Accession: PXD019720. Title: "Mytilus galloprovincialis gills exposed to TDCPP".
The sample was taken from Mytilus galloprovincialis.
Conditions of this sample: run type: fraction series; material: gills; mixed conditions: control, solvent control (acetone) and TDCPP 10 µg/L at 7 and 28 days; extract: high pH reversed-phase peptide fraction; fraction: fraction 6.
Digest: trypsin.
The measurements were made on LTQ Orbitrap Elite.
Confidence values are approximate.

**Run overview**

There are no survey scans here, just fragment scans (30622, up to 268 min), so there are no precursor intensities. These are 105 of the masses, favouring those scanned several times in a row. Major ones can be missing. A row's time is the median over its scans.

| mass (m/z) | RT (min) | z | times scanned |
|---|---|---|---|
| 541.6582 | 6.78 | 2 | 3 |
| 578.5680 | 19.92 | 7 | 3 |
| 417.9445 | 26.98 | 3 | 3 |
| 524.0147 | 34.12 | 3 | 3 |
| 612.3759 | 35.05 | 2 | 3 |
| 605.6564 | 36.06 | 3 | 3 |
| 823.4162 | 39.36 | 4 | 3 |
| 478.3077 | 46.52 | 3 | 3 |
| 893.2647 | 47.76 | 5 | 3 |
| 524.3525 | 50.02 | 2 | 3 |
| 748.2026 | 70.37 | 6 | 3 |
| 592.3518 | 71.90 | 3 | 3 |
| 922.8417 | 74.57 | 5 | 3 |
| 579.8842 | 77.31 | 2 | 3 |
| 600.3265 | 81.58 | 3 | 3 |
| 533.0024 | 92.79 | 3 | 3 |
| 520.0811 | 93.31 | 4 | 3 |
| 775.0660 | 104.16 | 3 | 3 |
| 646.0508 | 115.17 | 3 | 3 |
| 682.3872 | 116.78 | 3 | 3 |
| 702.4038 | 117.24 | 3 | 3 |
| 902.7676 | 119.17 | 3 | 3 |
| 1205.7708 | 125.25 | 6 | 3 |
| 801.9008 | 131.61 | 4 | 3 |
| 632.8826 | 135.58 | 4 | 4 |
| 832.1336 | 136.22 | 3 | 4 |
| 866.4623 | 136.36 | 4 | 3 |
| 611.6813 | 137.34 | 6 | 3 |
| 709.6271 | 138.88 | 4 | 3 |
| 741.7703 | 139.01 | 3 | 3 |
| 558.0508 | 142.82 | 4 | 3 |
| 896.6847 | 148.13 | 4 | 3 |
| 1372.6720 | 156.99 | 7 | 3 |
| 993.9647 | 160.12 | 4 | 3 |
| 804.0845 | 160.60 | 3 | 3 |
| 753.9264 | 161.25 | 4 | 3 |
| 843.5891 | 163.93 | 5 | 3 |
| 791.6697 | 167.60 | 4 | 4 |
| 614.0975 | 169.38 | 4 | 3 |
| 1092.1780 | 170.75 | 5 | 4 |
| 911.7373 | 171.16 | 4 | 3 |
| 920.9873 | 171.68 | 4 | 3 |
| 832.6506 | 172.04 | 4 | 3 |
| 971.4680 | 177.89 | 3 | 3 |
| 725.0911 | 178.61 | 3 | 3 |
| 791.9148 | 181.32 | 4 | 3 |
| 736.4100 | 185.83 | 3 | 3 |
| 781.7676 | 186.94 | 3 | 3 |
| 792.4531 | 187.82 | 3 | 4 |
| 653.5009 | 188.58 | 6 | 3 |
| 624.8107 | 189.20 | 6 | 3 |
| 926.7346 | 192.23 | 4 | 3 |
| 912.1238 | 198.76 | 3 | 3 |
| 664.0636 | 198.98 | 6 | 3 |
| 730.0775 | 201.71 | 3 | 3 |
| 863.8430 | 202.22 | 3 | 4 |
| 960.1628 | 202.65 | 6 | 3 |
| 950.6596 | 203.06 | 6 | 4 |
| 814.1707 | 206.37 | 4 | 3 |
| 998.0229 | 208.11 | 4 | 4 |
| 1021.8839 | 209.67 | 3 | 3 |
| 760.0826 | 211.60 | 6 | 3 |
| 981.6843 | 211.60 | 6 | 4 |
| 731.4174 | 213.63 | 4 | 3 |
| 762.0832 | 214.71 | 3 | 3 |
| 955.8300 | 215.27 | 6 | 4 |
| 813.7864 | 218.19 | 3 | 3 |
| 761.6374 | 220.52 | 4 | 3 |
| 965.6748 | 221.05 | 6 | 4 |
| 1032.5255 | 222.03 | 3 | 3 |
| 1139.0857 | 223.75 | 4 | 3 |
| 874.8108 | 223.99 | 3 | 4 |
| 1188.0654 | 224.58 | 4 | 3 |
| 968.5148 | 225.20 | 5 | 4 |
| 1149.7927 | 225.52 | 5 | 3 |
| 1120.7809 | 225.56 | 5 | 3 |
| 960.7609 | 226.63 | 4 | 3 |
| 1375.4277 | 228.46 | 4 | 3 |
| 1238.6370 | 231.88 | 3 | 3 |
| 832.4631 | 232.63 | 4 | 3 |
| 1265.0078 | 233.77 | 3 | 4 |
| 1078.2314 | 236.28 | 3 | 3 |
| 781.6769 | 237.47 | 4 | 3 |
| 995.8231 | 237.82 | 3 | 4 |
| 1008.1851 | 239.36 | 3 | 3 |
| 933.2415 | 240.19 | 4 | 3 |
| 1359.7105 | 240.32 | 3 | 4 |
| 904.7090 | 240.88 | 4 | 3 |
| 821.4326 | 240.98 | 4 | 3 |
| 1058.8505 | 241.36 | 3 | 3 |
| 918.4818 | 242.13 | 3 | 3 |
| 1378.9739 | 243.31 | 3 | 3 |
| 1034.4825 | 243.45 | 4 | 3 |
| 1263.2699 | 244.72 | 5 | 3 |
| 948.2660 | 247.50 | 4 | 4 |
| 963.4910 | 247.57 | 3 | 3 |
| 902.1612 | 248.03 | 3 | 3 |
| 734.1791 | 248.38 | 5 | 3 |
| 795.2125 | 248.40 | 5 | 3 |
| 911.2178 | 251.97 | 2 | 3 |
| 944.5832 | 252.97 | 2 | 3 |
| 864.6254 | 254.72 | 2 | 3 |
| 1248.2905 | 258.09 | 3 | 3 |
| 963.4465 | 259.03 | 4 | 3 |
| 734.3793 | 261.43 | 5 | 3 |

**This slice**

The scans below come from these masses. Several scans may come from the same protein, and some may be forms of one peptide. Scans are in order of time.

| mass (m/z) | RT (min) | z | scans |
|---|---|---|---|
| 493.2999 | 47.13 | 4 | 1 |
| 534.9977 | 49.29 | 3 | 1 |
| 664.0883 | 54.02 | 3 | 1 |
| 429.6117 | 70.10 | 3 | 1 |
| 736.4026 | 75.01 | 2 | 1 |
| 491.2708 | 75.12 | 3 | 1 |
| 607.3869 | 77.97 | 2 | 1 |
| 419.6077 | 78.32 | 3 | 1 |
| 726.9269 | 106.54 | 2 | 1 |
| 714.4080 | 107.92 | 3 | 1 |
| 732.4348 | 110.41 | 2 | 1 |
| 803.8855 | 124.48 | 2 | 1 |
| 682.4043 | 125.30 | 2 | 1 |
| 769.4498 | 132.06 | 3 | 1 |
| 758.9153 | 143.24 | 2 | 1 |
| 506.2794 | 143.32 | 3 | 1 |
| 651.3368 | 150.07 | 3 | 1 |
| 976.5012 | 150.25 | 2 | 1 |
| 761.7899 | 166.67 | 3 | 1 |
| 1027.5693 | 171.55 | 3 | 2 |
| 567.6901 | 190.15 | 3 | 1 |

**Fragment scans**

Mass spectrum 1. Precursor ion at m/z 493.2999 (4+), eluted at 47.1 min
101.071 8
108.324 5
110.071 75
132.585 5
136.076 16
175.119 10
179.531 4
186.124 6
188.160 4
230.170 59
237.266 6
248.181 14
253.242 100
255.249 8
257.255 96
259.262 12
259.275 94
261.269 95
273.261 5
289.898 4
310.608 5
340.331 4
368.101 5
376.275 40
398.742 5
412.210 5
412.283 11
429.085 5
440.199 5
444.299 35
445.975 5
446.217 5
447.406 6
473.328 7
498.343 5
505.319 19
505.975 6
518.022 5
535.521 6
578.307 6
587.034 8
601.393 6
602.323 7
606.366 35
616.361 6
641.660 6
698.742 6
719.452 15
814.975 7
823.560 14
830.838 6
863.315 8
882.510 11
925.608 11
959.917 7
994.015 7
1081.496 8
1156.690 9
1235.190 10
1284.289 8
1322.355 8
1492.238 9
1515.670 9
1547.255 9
Match: [TMT6plex]-VK[TMT6plex]HHQYLTEK[TMT6plex] (highly likely, 95%)
From: Uncharacterized protein (MGAL_10B026522, A0A8B6EF87)
Labelled peaks: 376.28 -> y1, 505.32 -> y2, 606.37 -> y3, 719.45 -> y4, 882.51 -> y5, 823.56 -> b3, 412.28 -> b3 2+, 101.07 -> immonium Q, 110.07 -> immonium H, 136.08 -> immonium Y, 230.17 -> tag ion

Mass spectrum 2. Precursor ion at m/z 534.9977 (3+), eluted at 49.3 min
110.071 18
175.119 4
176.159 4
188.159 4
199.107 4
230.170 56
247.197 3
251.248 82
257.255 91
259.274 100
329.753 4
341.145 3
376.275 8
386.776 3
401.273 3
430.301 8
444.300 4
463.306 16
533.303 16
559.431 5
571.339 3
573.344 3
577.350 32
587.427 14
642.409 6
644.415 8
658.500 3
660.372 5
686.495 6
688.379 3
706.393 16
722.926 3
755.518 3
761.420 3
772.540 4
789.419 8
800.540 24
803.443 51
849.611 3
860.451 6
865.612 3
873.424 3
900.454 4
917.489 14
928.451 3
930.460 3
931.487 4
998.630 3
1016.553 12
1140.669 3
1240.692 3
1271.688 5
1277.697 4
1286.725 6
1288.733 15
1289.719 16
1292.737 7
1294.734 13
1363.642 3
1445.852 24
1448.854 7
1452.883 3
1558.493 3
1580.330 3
Match: [TMT6plex]-K[TMT6plex]VNPENSK[TMT6plex] (almost certain, 99%)
From: Nuclear migration protein nudC (MGAL_10B074680, A0A8B6GXZ3)
Labelled peaks: 376.28 -> y1, 463.31 -> y2, 577.35 -> y3, 706.39 -> y4, 803.44 -> y5, 917.49 -> y6, 1016.55 -> y7, 587.43 -> b1, 686.50 -> b2, 800.54 -> b3, 1140.67 -> b6, 688.38 -> y4-H2O, 900.45 -> y6-NH3, 559.43 -> a1, 658.50 -> a2, 772.54 -> a3, 341.15 -> int(NPE), 230.17 -> tag ion
Likely also present: [TMT6plex]-TIESEAAHGTVTR, charge 3, m/z 534.29; its peaks: 175.12 -> y1, 444.30 -> b2, 533.30 -> y5, 573.34 -> b3, 660.37 -> b4, 789.42 -> b5, 860.45 -> b6, 931.49 -> b7

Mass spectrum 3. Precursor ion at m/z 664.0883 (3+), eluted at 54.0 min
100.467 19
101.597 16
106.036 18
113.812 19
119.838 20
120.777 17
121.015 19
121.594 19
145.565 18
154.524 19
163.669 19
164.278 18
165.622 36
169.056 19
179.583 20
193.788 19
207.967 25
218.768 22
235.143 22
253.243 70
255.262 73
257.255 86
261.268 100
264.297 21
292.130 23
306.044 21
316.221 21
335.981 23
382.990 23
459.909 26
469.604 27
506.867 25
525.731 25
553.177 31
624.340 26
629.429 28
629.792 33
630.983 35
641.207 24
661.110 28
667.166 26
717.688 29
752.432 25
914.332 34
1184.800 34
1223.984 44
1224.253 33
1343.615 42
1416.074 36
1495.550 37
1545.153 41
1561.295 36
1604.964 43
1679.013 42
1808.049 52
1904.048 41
Match: unknown

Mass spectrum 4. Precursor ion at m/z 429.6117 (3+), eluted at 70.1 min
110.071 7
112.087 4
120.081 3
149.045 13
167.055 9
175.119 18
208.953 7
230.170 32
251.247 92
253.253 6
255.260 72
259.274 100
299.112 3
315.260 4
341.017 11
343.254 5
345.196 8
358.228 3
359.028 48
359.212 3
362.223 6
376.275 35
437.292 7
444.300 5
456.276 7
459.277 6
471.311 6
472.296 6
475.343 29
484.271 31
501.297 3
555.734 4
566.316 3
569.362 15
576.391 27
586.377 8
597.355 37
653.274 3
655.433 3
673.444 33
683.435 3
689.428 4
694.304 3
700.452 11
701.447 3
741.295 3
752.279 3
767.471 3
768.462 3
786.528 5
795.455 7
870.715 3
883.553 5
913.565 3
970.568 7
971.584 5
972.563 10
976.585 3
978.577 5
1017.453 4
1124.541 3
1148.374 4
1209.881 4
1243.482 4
Match: [TMT6plex]-DRLPTVK[TMT6plex] (almost certain, 98%)
From: a variant or close relative of Steroid 21-hydroxylase (MGAL_10B020497, A0A8B6CKP9)
Labelled peaks: 376.28 -> y1, 475.34 -> y2, 576.39 -> y3, 673.44 -> y4, 786.53 -> y5, 345.20 -> b1, 501.30 -> b2, 456.28 -> b6 2+, 655.43 -> y4-H2O, 484.27 -> b2-NH3, 597.36 -> b3-NH3, 795.46 -> b5-NH3, 112.09 -> immonium R-NH3, 230.17 -> tag ion

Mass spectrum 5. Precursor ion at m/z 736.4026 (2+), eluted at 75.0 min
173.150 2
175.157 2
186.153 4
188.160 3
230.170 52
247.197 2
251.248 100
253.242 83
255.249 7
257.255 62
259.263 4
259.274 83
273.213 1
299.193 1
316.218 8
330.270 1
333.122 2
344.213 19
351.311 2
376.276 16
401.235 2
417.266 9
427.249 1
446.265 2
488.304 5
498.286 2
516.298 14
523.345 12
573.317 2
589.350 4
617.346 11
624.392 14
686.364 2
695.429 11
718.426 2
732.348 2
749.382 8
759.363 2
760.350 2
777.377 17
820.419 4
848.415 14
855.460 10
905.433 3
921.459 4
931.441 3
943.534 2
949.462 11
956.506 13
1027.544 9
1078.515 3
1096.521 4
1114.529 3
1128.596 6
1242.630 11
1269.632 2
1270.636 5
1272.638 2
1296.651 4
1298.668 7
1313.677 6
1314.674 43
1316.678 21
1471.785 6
Match: [TMT6plex]-NTATC[Carbamidomethyl]ATFK[TMT6plex] (almost certain, 99%)
From: Uncharacterized protein (MGAL_10B061575, A0A8B6EA84)
Labelled peaks: 376.28 -> y1, 523.35 -> y2, 624.39 -> y3, 695.43 -> y4, 855.46 -> y5, 956.51 -> y6, 1027.54 -> y7, 1128.60 -> y8, 344.21 -> b1, 516.30 -> b3, 617.35 -> b4, 777.38 -> b5, 848.42 -> b6, 949.46 -> b7, 1096.52 -> b8, 427.25 -> b2-H2O, 498.29 -> b3-H2O, 759.36 -> b5-H2O, 760.35 -> b5-NH3, 1078.52 -> b8-H2O, 316.22 -> a1, 417.27 -> a2, 488.30 -> a3, 589.35 -> a4, 749.38 -> a5, 820.42 -> a6, 333.12 -> int(ATC[Carbamidomethyl]), 230.17 -> tag ion

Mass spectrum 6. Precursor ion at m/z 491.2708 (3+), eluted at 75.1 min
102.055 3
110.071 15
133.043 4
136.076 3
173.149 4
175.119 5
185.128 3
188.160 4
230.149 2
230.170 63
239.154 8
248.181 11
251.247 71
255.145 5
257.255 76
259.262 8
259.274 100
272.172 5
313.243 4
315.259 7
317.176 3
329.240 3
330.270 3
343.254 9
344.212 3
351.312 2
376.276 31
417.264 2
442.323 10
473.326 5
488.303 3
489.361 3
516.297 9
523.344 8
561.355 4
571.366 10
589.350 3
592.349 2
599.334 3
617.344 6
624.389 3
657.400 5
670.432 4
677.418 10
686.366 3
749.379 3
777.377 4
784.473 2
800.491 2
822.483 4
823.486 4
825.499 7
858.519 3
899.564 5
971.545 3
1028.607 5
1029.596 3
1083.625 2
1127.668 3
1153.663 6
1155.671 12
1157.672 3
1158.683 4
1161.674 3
The same neutral mass as scan 5, in a different charge state and at about the same time. Shared peaks include that scan's b1, b3, b4, b5, y1, y2 and y3.
Match: [TMT6plex]-NTATC[Carbamidomethyl]ATFK[TMT6plex] (highly likely, 90%)
From: Uncharacterized protein (MGAL_10B061575, A0A8B6EA84)
Labelled peaks: 376.28 -> y1, 523.34 -> y2, 624.39 -> y3, 344.21 -> b1, 516.30 -> b3, 617.34 -> b4, 777.38 -> b5, 677.42 -> y4-H2O, 599.33 -> b4-H2O, 417.26 -> a2, 488.30 -> a3, 589.35 -> a4, 749.38 -> a5, 133.04 -> immonium C(cam), 230.17 -> tag ion

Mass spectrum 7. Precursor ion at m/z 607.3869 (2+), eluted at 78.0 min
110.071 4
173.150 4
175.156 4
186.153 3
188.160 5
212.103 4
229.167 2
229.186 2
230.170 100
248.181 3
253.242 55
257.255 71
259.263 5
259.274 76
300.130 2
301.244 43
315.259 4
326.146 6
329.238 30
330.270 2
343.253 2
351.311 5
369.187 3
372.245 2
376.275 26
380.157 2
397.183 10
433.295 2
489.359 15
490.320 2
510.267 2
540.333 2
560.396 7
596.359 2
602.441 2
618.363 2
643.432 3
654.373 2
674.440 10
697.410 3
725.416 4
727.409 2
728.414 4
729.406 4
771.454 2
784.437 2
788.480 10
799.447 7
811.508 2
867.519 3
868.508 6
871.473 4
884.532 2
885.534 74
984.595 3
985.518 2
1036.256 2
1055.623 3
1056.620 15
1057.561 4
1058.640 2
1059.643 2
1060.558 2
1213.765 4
Match: [TMT6plex]-VPNNAIK[TMT6plex] (almost certain, 99%)
From: Ectoine hydroxylase (MGAL_10B050214, A0A8B6EA29)
Labelled peaks: 376.28 -> y1, 489.36 -> y2, 560.40 -> y3, 674.44 -> y4, 788.48 -> y5, 885.53 -> y6, 329.24 -> b1, 540.33 -> b3, 654.37 -> b4, 725.42 -> b5, 771.45 -> y5-NH3, 868.51 -> y6-NH3, 301.24 -> a1, 1213.77 -> p, 300.13 -> int(NNA), 326.15 -> int(PNN), 397.18 -> int(PNNA), 510.27 -> int(PNNAI), 230.17 -> tag ion

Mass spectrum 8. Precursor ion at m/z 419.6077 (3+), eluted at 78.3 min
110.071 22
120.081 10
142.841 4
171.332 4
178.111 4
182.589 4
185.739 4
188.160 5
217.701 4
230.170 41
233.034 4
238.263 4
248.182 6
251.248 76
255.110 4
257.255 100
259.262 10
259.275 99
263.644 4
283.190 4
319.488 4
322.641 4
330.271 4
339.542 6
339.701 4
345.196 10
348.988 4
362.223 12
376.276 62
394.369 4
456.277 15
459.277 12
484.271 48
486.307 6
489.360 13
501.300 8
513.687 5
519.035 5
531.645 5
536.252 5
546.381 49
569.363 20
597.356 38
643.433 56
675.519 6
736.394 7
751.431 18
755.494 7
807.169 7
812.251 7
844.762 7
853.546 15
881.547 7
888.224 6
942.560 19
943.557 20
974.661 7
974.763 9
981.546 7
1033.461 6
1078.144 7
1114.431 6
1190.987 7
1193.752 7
Match: [TMT6plex]-DRLPGIK[TMT6plex] (highly likely, 95%)
From: Steroid 21-hydroxylase (MGAL_10B020497, A0A8B6CKP9)
Labelled peaks: 376.28 -> y1, 489.36 -> y2, 546.38 -> y3, 643.43 -> y4, 345.20 -> b1, 501.30 -> b2, 881.55 -> b6, 484.27 -> b2-NH3, 597.36 -> b3-NH3, 751.43 -> b5-NH3, 853.55 -> a6, 230.17 -> tag ion

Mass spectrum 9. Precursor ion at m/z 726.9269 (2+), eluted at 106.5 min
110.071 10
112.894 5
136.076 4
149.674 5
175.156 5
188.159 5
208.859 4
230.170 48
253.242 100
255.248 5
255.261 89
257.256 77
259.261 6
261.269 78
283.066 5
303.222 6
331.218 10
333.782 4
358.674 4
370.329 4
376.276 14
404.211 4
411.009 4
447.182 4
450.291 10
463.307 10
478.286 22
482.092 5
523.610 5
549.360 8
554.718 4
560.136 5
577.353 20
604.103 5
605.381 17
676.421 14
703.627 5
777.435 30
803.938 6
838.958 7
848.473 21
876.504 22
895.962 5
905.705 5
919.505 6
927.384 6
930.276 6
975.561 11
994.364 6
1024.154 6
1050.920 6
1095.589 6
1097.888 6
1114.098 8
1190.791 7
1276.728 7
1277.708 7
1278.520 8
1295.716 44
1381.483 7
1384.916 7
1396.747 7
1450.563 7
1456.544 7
Match: [TMT6plex]-TFVVGDAASK[TMT6plex] (almost certain, 99%)
From: Fibrinogen C-terminal domain-containing protein (MGAL_10B081630, A0A8B6DCT7)
Labelled peaks: 376.28 -> y1, 463.31 -> y2, 605.38 -> y4, 777.44 -> y6, 876.50 -> y7, 975.56 -> y8, 331.22 -> b1, 478.29 -> b2, 577.35 -> b3, 676.42 -> b4, 848.47 -> b6, 919.51 -> b7, 303.22 -> a1, 450.29 -> a2, 549.36 -> a3, 230.17 -> tag ion

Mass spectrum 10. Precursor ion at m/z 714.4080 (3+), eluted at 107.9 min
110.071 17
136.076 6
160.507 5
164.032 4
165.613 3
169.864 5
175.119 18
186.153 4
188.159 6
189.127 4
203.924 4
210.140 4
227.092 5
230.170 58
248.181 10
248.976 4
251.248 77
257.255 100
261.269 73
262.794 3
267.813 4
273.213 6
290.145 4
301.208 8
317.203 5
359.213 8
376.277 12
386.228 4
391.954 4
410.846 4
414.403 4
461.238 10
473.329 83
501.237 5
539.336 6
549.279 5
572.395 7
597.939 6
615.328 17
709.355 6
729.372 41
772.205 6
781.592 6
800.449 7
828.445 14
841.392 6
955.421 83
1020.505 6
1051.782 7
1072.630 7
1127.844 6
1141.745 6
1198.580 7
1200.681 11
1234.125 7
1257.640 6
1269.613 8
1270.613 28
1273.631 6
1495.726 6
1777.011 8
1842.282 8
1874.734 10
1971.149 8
Match: [TMT6plex]-EAANNVIQTLK[TMT6plex]PNDR (about even, 45%); or [TMT6plex]-EAANNVLQTLK[TMT6plex]PNDR (about even, 45%)
From: VWFA domain-containing protein (MGAL_10B086309, A0A8B6E710)
Labelled peaks (first sequence): 175.12 -> y1, 290.15 -> y2, 501.24 -> y4, 1072.63 -> y7, 1200.68 -> y8, 359.21 -> b1, 615.33 -> b4, 729.37 -> b5, 828.45 -> b6, 800.45 -> a6, 230.17 -> tag ion

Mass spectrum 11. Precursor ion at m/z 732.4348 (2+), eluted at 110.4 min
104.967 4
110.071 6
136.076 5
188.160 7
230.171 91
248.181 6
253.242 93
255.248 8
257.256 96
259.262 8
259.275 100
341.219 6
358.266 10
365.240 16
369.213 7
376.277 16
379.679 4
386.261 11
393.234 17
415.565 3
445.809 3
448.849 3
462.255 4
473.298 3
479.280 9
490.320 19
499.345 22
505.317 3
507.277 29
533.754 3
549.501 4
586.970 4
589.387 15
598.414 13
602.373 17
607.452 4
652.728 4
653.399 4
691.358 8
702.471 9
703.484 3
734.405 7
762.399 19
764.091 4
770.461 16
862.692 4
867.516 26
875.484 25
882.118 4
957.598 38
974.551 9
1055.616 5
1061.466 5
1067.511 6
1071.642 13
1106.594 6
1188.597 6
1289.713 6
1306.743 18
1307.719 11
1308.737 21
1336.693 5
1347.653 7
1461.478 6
Match: [TMT6plex]-YNPSALVNK[TMT6plex] (almost certain, 99%)
From: Intraflagellar transport protein 88 homolog (MGAL_10B025693, A0A8B6FP75)
Labelled peaks: 376.28 -> y1, 490.32 -> y2, 589.39 -> y3, 702.47 -> y4, 957.60 -> y7, 1071.64 -> y8, 393.23 -> b1, 507.28 -> b2, 691.36 -> b4, 762.40 -> b5, 875.48 -> b6, 974.55 -> b7, 358.27 -> y1-H2O, 473.30 -> y2-NH3, 365.24 -> a1, 479.28 -> a2, 734.41 -> a5, 369.21 -> int(PSAL), 136.08 -> immonium Y, 230.17 -> tag ion

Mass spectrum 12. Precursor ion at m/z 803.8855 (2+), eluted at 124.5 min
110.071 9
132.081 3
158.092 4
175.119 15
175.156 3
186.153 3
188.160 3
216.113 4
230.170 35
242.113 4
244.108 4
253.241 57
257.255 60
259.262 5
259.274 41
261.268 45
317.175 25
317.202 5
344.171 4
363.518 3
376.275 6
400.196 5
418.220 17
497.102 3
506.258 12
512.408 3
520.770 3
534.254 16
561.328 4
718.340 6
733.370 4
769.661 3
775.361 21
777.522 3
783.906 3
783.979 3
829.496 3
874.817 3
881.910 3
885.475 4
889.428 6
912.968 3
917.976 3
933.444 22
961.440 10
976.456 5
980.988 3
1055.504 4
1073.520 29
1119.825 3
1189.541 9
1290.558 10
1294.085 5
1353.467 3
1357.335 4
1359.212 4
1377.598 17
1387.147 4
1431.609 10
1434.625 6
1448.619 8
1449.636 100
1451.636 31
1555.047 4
Match: [TMT6plex]-SGC[Carbamidomethyl]PSGWVEGWR (almost certain, 99%)
From: Apextrin C-terminal domain-containing protein (MGAL_10B084967, A0A8B6EPI1)
Labelled peaks: 175.12 -> y1, 418.22 -> y3, 889.43 -> y7, 976.46 -> y8, 1073.52 -> y9, 1290.56 -> y11, 317.20 -> b1, 534.25 -> b3, 718.34 -> b5, 775.36 -> b6, 961.44 -> b7, 1189.54 -> b9, 158.09 -> y1-NH3, 344.17 -> y2-NH3, 1055.50 -> y9-H2O, 506.26 -> a3, 933.44 -> a7, 242.11 -> int(PSG), 230.17 -> tag ion

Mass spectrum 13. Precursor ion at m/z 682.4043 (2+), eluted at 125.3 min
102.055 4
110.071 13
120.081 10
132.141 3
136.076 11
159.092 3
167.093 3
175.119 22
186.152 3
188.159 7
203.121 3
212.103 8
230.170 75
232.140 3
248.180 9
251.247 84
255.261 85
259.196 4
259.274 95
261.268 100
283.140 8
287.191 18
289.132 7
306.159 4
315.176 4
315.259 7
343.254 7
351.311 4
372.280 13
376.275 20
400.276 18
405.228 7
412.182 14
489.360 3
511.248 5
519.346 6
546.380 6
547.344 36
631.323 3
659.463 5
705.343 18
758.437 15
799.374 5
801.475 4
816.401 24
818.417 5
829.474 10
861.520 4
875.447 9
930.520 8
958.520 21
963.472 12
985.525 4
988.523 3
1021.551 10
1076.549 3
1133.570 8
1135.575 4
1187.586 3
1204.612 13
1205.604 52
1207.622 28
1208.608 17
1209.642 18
Match: [TMT6plex]-IC[Carbamidomethyl]SDLGLK[TMT6plex] (highly likely, 90%)
From: Intraflagellar transport protein 88 homolog (MGAL_10B025693, A0A8B6FP75)
Labelled peaks: 376.28 -> y1, 489.36 -> y2, 546.38 -> y3, 659.46 -> y4, 861.52 -> y6, 1021.55 -> y7, 343.25 -> b1, 705.34 -> b4, 818.42 -> b5, 875.45 -> b6, 988.52 -> b7, 315.26 -> a1, 230.17 -> tag ion
Likely also present: [TMT6plex]-GIFPNAEVMR, charge 2, m/z 681.87; its peaks: 175.12 -> y1, 306.16 -> y2, 400.28 -> b2, 405.23 -> y3, 547.34 -> b3, 758.44 -> b5, 816.40 -> y7, 829.47 -> b6, 958.52 -> b7, 963.47 -> y8, 1076.55 -> y9

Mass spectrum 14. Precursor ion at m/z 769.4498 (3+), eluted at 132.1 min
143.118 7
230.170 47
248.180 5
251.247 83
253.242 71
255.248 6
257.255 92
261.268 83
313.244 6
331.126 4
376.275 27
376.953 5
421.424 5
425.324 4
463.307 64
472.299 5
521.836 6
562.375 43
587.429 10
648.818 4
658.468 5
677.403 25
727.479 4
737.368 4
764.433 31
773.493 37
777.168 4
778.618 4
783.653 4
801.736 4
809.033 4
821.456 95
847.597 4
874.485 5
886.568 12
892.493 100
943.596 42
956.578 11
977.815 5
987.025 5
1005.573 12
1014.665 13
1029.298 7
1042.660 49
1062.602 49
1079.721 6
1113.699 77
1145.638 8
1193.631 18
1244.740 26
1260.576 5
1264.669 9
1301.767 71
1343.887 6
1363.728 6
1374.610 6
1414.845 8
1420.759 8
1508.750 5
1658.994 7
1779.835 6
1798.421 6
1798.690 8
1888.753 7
Match: [TMT6plex]-VDK[TMT6plex]VAIC[Carbamidomethyl]LGTNDVSK[TMT6plex] (more likely than not, 65%); or [TMT6plex]-VDK[TMT6plex]VAIC[Carbamidomethyl]GLTNDVSK[TMT6plex] (less likely, 20%); or another sequence or form (less likely, 15%)
From: CCHC-type domain-containing protein (MGAL_10B064893, A0A8B6G2P3), if the peptide is right
Labelled peaks (first sequence): 376.28 -> y1, 463.31 -> y2, 562.38 -> y3, 677.40 -> y4, 892.49 -> y6, 1062.60 -> y8, 1244.74 -> b7, 1414.85 -> b9, 874.49 -> y6-H2O, 331.13 -> int(TND), 230.17 -> tag ion

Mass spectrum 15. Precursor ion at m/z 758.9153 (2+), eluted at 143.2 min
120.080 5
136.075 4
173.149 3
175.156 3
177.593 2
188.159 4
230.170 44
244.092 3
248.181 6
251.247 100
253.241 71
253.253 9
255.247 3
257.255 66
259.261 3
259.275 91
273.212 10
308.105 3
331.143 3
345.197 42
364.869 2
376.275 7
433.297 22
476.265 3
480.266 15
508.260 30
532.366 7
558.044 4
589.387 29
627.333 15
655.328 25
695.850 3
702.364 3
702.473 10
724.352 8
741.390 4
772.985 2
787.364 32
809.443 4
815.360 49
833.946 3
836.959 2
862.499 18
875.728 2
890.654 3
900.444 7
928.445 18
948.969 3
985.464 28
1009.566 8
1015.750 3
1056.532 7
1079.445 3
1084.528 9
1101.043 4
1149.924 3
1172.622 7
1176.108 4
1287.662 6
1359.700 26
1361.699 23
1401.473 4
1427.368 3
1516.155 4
Match: [TMT6plex]-DYFC[Carbamidomethyl]IGVGK[TMT6plex] (almost certain, 99%)
From: Uncharacterized protein (MGAL_10B061575, A0A8B6EA84)
Labelled peaks: 376.28 -> y1, 433.30 -> y2, 532.37 -> y3, 589.39 -> y4, 702.47 -> y5, 862.50 -> y6, 1009.57 -> y7, 1172.62 -> y8, 345.20 -> b1, 508.26 -> b2, 655.33 -> b3, 815.36 -> b4, 928.45 -> b5, 985.46 -> b6, 1084.53 -> b7, 480.27 -> a2, 627.33 -> a3, 787.36 -> a4, 900.44 -> a5, 1056.53 -> a7, 331.14 -> int(C[Carbamidomethyl]IG), 120.08 -> immonium F, 136.08 -> immonium Y, 230.17 -> tag ion

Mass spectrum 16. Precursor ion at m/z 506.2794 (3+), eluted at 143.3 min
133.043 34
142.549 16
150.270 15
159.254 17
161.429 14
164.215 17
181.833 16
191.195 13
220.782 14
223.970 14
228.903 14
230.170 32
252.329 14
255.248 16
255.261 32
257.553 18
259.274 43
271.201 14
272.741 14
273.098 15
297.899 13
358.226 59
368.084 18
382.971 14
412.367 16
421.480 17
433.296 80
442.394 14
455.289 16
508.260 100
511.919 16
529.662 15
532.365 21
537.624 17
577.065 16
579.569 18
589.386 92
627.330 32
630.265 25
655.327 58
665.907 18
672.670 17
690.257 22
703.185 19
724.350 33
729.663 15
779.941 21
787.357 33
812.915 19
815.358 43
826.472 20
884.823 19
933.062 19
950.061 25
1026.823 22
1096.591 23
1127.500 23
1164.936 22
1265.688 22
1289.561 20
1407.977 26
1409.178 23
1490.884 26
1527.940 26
Same neutral mass as scan 15, at another charge and at about the same time. The peaks in common include that scan's b2, b3, b4, y2, y3 and y4.
Match: [TMT6plex]-DYFC[Carbamidomethyl]IGVGK[TMT6plex] (almost certain, 99%)
From: Uncharacterized protein (MGAL_10B061575, A0A8B6EA84)
Labelled peaks: 433.30 -> y2, 532.37 -> y3, 589.39 -> y4, 508.26 -> b2, 655.33 -> b3, 815.36 -> b4, 627.33 -> a3, 133.04 -> immonium C(cam), 230.17 -> tag ion

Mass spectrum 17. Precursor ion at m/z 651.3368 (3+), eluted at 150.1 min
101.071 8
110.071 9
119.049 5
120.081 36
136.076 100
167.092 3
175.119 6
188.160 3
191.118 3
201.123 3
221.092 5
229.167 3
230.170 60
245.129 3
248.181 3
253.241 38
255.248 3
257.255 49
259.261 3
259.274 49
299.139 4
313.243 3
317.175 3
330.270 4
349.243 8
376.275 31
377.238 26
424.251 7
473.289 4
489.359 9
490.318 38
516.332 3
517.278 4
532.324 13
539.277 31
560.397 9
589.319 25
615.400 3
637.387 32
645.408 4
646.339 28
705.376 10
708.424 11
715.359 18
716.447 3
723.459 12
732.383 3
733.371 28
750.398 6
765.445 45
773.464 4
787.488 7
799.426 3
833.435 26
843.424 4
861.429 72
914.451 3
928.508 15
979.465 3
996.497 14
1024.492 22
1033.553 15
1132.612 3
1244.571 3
Match: [TMT6plex]-FPDGSQYYGAFNK[TMT6plex] (almost certain, 99%)
From: MORN repeat-containing protein 4 (MGAL_10B035086, A0A8B6GRF6)
Labelled peaks: 376.28 -> y1, 490.32 -> y2, 637.39 -> y3, 708.42 -> y4, 765.45 -> y5, 928.51 -> y6, 377.24 -> b1, 589.32 -> b3, 646.34 -> b4, 733.37 -> b5, 861.43 -> b6, 1024.49 -> b7, 1244.57 -> b9, 473.29 -> y2-NH3, 715.36 -> b5-H2O, 843.42 -> b6-H2O, 349.24 -> a1, 705.38 -> a5, 833.44 -> a6, 996.50 -> a7, 221.09 -> int(YG), 101.07 -> immonium Q, 120.08 -> immonium F, 136.08 -> immonium Y, 230.17 -> tag ion
Likely also present: [TMT6plex]-GHDLFDTEGK[TMT6plex]GNVQLPFIR, charge 4, m/z 651.11; its peaks: 175.12 -> y1, 424.25 -> b2, 532.32 -> y4, 539.28 -> b3, 645.41 -> y5, 773.46 -> y6, 799.43 -> b5, 914.45 -> b6

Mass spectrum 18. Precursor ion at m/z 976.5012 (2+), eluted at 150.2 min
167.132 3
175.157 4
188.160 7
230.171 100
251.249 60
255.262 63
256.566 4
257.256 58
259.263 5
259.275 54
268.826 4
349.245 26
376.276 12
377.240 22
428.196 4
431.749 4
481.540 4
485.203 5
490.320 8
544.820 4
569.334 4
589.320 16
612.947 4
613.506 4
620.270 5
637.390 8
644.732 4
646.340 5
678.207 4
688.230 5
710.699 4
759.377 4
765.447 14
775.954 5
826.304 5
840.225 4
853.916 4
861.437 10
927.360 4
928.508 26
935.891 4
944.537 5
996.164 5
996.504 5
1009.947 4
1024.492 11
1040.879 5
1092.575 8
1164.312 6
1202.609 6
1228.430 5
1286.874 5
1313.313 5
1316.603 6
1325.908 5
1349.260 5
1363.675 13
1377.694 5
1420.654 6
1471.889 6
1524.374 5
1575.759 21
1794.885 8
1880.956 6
The same neutral mass as scan 17, in a different charge state and at about the same time. The peaks in common include scan 17's b4, b6, b7, y1, y2, y3, y5 and y6.
Match: [TMT6plex]-FPDGSQYYGAFNK[TMT6plex] (almost certain, 99%)
From: MORN repeat-containing protein 4 (MGAL_10B035086, A0A8B6GRF6)
Labelled peaks: 376.28 -> y1, 490.32 -> y2, 637.39 -> y3, 765.45 -> y5, 928.51 -> y6, 1363.68 -> y10, 1575.76 -> y12, 377.24 -> b1, 589.32 -> b3, 646.34 -> b4, 861.44 -> b6, 1024.49 -> b7, 1202.61 -> y8-NH3, 349.25 -> a1, 996.50 -> a7, 485.20 -> int(PDGSQ), 230.17 -> tag ion

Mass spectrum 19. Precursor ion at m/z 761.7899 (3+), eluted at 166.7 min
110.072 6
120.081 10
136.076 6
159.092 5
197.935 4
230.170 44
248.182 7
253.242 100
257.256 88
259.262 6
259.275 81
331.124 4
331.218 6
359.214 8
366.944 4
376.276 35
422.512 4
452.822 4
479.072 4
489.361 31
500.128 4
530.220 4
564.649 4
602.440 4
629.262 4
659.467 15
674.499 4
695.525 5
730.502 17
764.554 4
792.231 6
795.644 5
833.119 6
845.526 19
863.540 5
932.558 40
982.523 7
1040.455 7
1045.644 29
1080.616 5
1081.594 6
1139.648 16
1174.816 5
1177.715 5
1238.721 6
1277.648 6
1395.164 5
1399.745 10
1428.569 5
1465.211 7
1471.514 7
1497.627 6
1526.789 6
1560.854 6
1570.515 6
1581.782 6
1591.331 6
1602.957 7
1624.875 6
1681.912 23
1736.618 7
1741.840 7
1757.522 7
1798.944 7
Match: [TMT6plex]-EFK[TMT6plex]EFVISDAGIIK[TMT6plex] (almost certain, 99%)
From: Serine hydroxymethyltransferase (MGAL_10B048734, A0A8B6GKD8)
Labelled peaks: 376.28 -> y1, 489.36 -> y2, 602.44 -> y3, 659.47 -> y4, 730.50 -> y5, 845.53 -> y6, 932.56 -> y7, 1045.64 -> y8, 359.21 -> b1, 863.54 -> b3, 1139.65 -> b5, 1238.72 -> b6, 1624.88 -> b10, 1681.91 -> b11, 331.22 -> a1, 331.12 -> int(SDAG), 120.08 -> immonium F, 230.17 -> tag ion

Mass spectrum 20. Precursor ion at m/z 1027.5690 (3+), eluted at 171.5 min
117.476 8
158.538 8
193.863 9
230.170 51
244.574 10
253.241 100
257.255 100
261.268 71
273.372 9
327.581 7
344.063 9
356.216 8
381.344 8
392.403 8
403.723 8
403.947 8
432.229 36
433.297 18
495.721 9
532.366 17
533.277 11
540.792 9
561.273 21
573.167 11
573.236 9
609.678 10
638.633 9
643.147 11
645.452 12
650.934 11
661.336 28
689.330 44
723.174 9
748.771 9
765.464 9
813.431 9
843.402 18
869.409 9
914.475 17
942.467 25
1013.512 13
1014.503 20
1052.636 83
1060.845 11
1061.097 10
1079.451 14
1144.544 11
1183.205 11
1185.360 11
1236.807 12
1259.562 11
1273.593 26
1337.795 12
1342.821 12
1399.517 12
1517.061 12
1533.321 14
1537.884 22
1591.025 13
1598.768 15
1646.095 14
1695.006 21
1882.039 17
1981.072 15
Match: [TMT6plex]-SDEQPGVAMELPTSK[TMT6plex]PFYLVGK[TMT6plex] (almost certain, 99%)
From: Apextrin C-terminal domain-containing protein (MGAL_10B084967, A0A8B6EPI1)
Labelled peaks: 433.30 -> y2, 532.37 -> y3, 645.45 -> y4, 1052.64 -> y7, 1695.01 -> y11, 432.23 -> b2, 561.27 -> b3, 689.33 -> b4, 843.40 -> b6, 942.47 -> b7, 1013.51 -> b8, 1144.54 -> b9, 1273.59 -> b10, 533.28 -> a3, 661.34 -> a4, 914.48 -> a7, 230.17 -> tag ion

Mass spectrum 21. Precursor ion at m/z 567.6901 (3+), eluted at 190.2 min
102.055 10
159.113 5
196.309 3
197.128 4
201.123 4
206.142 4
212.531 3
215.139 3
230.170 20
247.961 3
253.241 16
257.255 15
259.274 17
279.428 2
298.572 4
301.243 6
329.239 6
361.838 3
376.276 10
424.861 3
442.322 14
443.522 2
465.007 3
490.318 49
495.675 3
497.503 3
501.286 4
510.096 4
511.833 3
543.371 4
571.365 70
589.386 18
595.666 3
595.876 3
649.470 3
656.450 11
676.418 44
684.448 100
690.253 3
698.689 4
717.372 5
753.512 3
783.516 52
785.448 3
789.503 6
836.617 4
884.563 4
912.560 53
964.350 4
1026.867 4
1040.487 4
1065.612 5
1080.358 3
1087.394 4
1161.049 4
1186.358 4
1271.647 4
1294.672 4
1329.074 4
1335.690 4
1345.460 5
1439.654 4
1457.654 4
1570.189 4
Match: [TMT6plex]-VLELVEISVNK[TMT6plex] (almost certain, 99%)
From: Serine hydroxymethyltransferase (MGAL_10B048734, A0A8B6GKD8)
Labelled peaks: 376.28 -> y1, 490.32 -> y2, 589.39 -> y3, 676.42 -> y4, 789.50 -> y5, 329.24 -> b1, 442.32 -> b2, 571.37 -> b3, 684.45 -> b4, 783.52 -> b5, 912.56 -> b6, 301.24 -> a1, 543.37 -> a3, 656.45 -> a4, 884.56 -> a6, 201.12 -> int(IS), 102.06 -> immonium E, 230.17 -> tag ion

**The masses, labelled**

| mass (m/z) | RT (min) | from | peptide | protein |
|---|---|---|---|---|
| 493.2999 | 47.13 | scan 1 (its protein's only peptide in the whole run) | [TMT6plex]-VK[TMT6plex]HHQYLTEK[TMT6plex] | Uncharacterized protein (A0A8B6EF87) (rests on one peptide) |
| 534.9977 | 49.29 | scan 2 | [TMT6plex]-K[TMT6plex]VNPENSK[TMT6plex] | Nuclear migration protein nudC (A0A8B6GXZ3) |
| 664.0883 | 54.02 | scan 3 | unassigned | - |
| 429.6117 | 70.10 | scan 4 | [TMT6plex]-DRLPTVK[TMT6plex] | a variant or close relative of Steroid 21-hydroxylase (A0A8B6CKP9) |
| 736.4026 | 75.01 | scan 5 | [TMT6plex]-NTATC[Carbamidomethyl]ATFK[TMT6plex] | Uncharacterized protein (A0A8B6EA84) |
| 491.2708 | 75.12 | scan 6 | [TMT6plex]-NTATC[Carbamidomethyl]ATFK[TMT6plex] | Uncharacterized protein (A0A8B6EA84) |
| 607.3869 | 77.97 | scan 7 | [TMT6plex]-VPNNAIK[TMT6plex] | Ectoine hydroxylase (A0A8B6EA29) |
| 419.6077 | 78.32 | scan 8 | [TMT6plex]-DRLPGIK[TMT6plex] | Steroid 21-hydroxylase (A0A8B6CKP9) |
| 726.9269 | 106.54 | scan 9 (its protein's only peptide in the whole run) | [TMT6plex]-TFVVGDAASK[TMT6plex] | Fibrinogen C-terminal domain-containing protein (A0A8B6DCT7) (rests on one peptide) |
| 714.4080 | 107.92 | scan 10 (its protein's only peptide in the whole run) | [TMT6plex]-EAANNVIQTLK[TMT6plex]PNDR (I or L uncertain) | VWFA domain-containing protein (A0A8B6E710) (rests on one peptide) |
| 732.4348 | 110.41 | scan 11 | [TMT6plex]-YNPSALVNK[TMT6plex] | Intraflagellar transport protein 88 homolog (A0A8B6FP75) |
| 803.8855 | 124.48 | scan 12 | [TMT6plex]-SGC[Carbamidomethyl]PSGWVEGWR | Apextrin C-terminal domain-containing protein (A0A8B6EPI1) |
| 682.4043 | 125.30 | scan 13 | [TMT6plex]-IC[Carbamidomethyl]SDLGLK[TMT6plex] | Intraflagellar transport protein 88 homolog (A0A8B6FP75) |
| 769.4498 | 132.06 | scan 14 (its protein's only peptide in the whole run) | [TMT6plex]-VDK[TMT6plex]VAIC[Carbamidomethyl]LGTNDVSK[TMT6plex] (uncertain) | CCHC-type domain-containing protein (A0A8B6G2P3), if the peptide is right (rests on one peptide) |
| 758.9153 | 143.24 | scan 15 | [TMT6plex]-DYFC[Carbamidomethyl]IGVGK[TMT6plex] | Uncharacterized protein (A0A8B6EA84) |
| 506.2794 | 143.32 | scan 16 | [TMT6plex]-DYFC[Carbamidomethyl]IGVGK[TMT6plex] | Uncharacterized protein (A0A8B6EA84) |
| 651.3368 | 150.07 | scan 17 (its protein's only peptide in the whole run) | [TMT6plex]-FPDGSQYYGAFNK[TMT6plex] | MORN repeat-containing protein 4 (A0A8B6GRF6) (rests on one peptide) |
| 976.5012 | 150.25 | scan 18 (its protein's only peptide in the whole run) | [TMT6plex]-FPDGSQYYGAFNK[TMT6plex] | MORN repeat-containing protein 4 (A0A8B6GRF6) (rests on one peptide) |
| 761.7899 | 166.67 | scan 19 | [TMT6plex]-EFK[TMT6plex]EFVISDAGIIK[TMT6plex] | Serine hydroxymethyltransferase (A0A8B6GKD8) |
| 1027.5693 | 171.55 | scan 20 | [TMT6plex]-SDEQPGVAMELPTSK[TMT6plex]PFYLVGK[TMT6plex] | Apextrin C-terminal domain-containing protein (A0A8B6EPI1) |
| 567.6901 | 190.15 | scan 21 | [TMT6plex]-VLELVEISVNK[TMT6plex] | Serine hydroxymethyltransferase (A0A8B6GKD8) |

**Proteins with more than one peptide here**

- Scans 4 and 8: 2 peptides of Steroid 21-hydroxylase (MGAL_10B020497, A0A8B6CKP9) or of its close relatives.
- Scans 5, 6, 15 and 16: 2 peptides of Uncharacterized protein (MGAL_10B061575, A0A8B6EA84). These scans cover residues 84-92 and 130-138 of its 314 residues.
- Scans 11 and 13: 2 peptides of Intraflagellar transport protein 88 homolog (MGAL_10B025693, A0A8B6FP75). These scans cover residues 482-490 and 697-704 of its 827 residues.
- Scans 12 and 20: 2 peptides of Apextrin C-terminal domain-containing protein (MGAL_10B084967, A0A8B6EPI1). These scans cover residues 32-43 and 140-161 of its 211 residues.
- Scans 19 and 21: 2 peptides of Serine hydroxymethyltransferase (MGAL_10B048734, A0A8B6GKD8). These scans cover residues 379-389 and 447-460 of its 484 residues.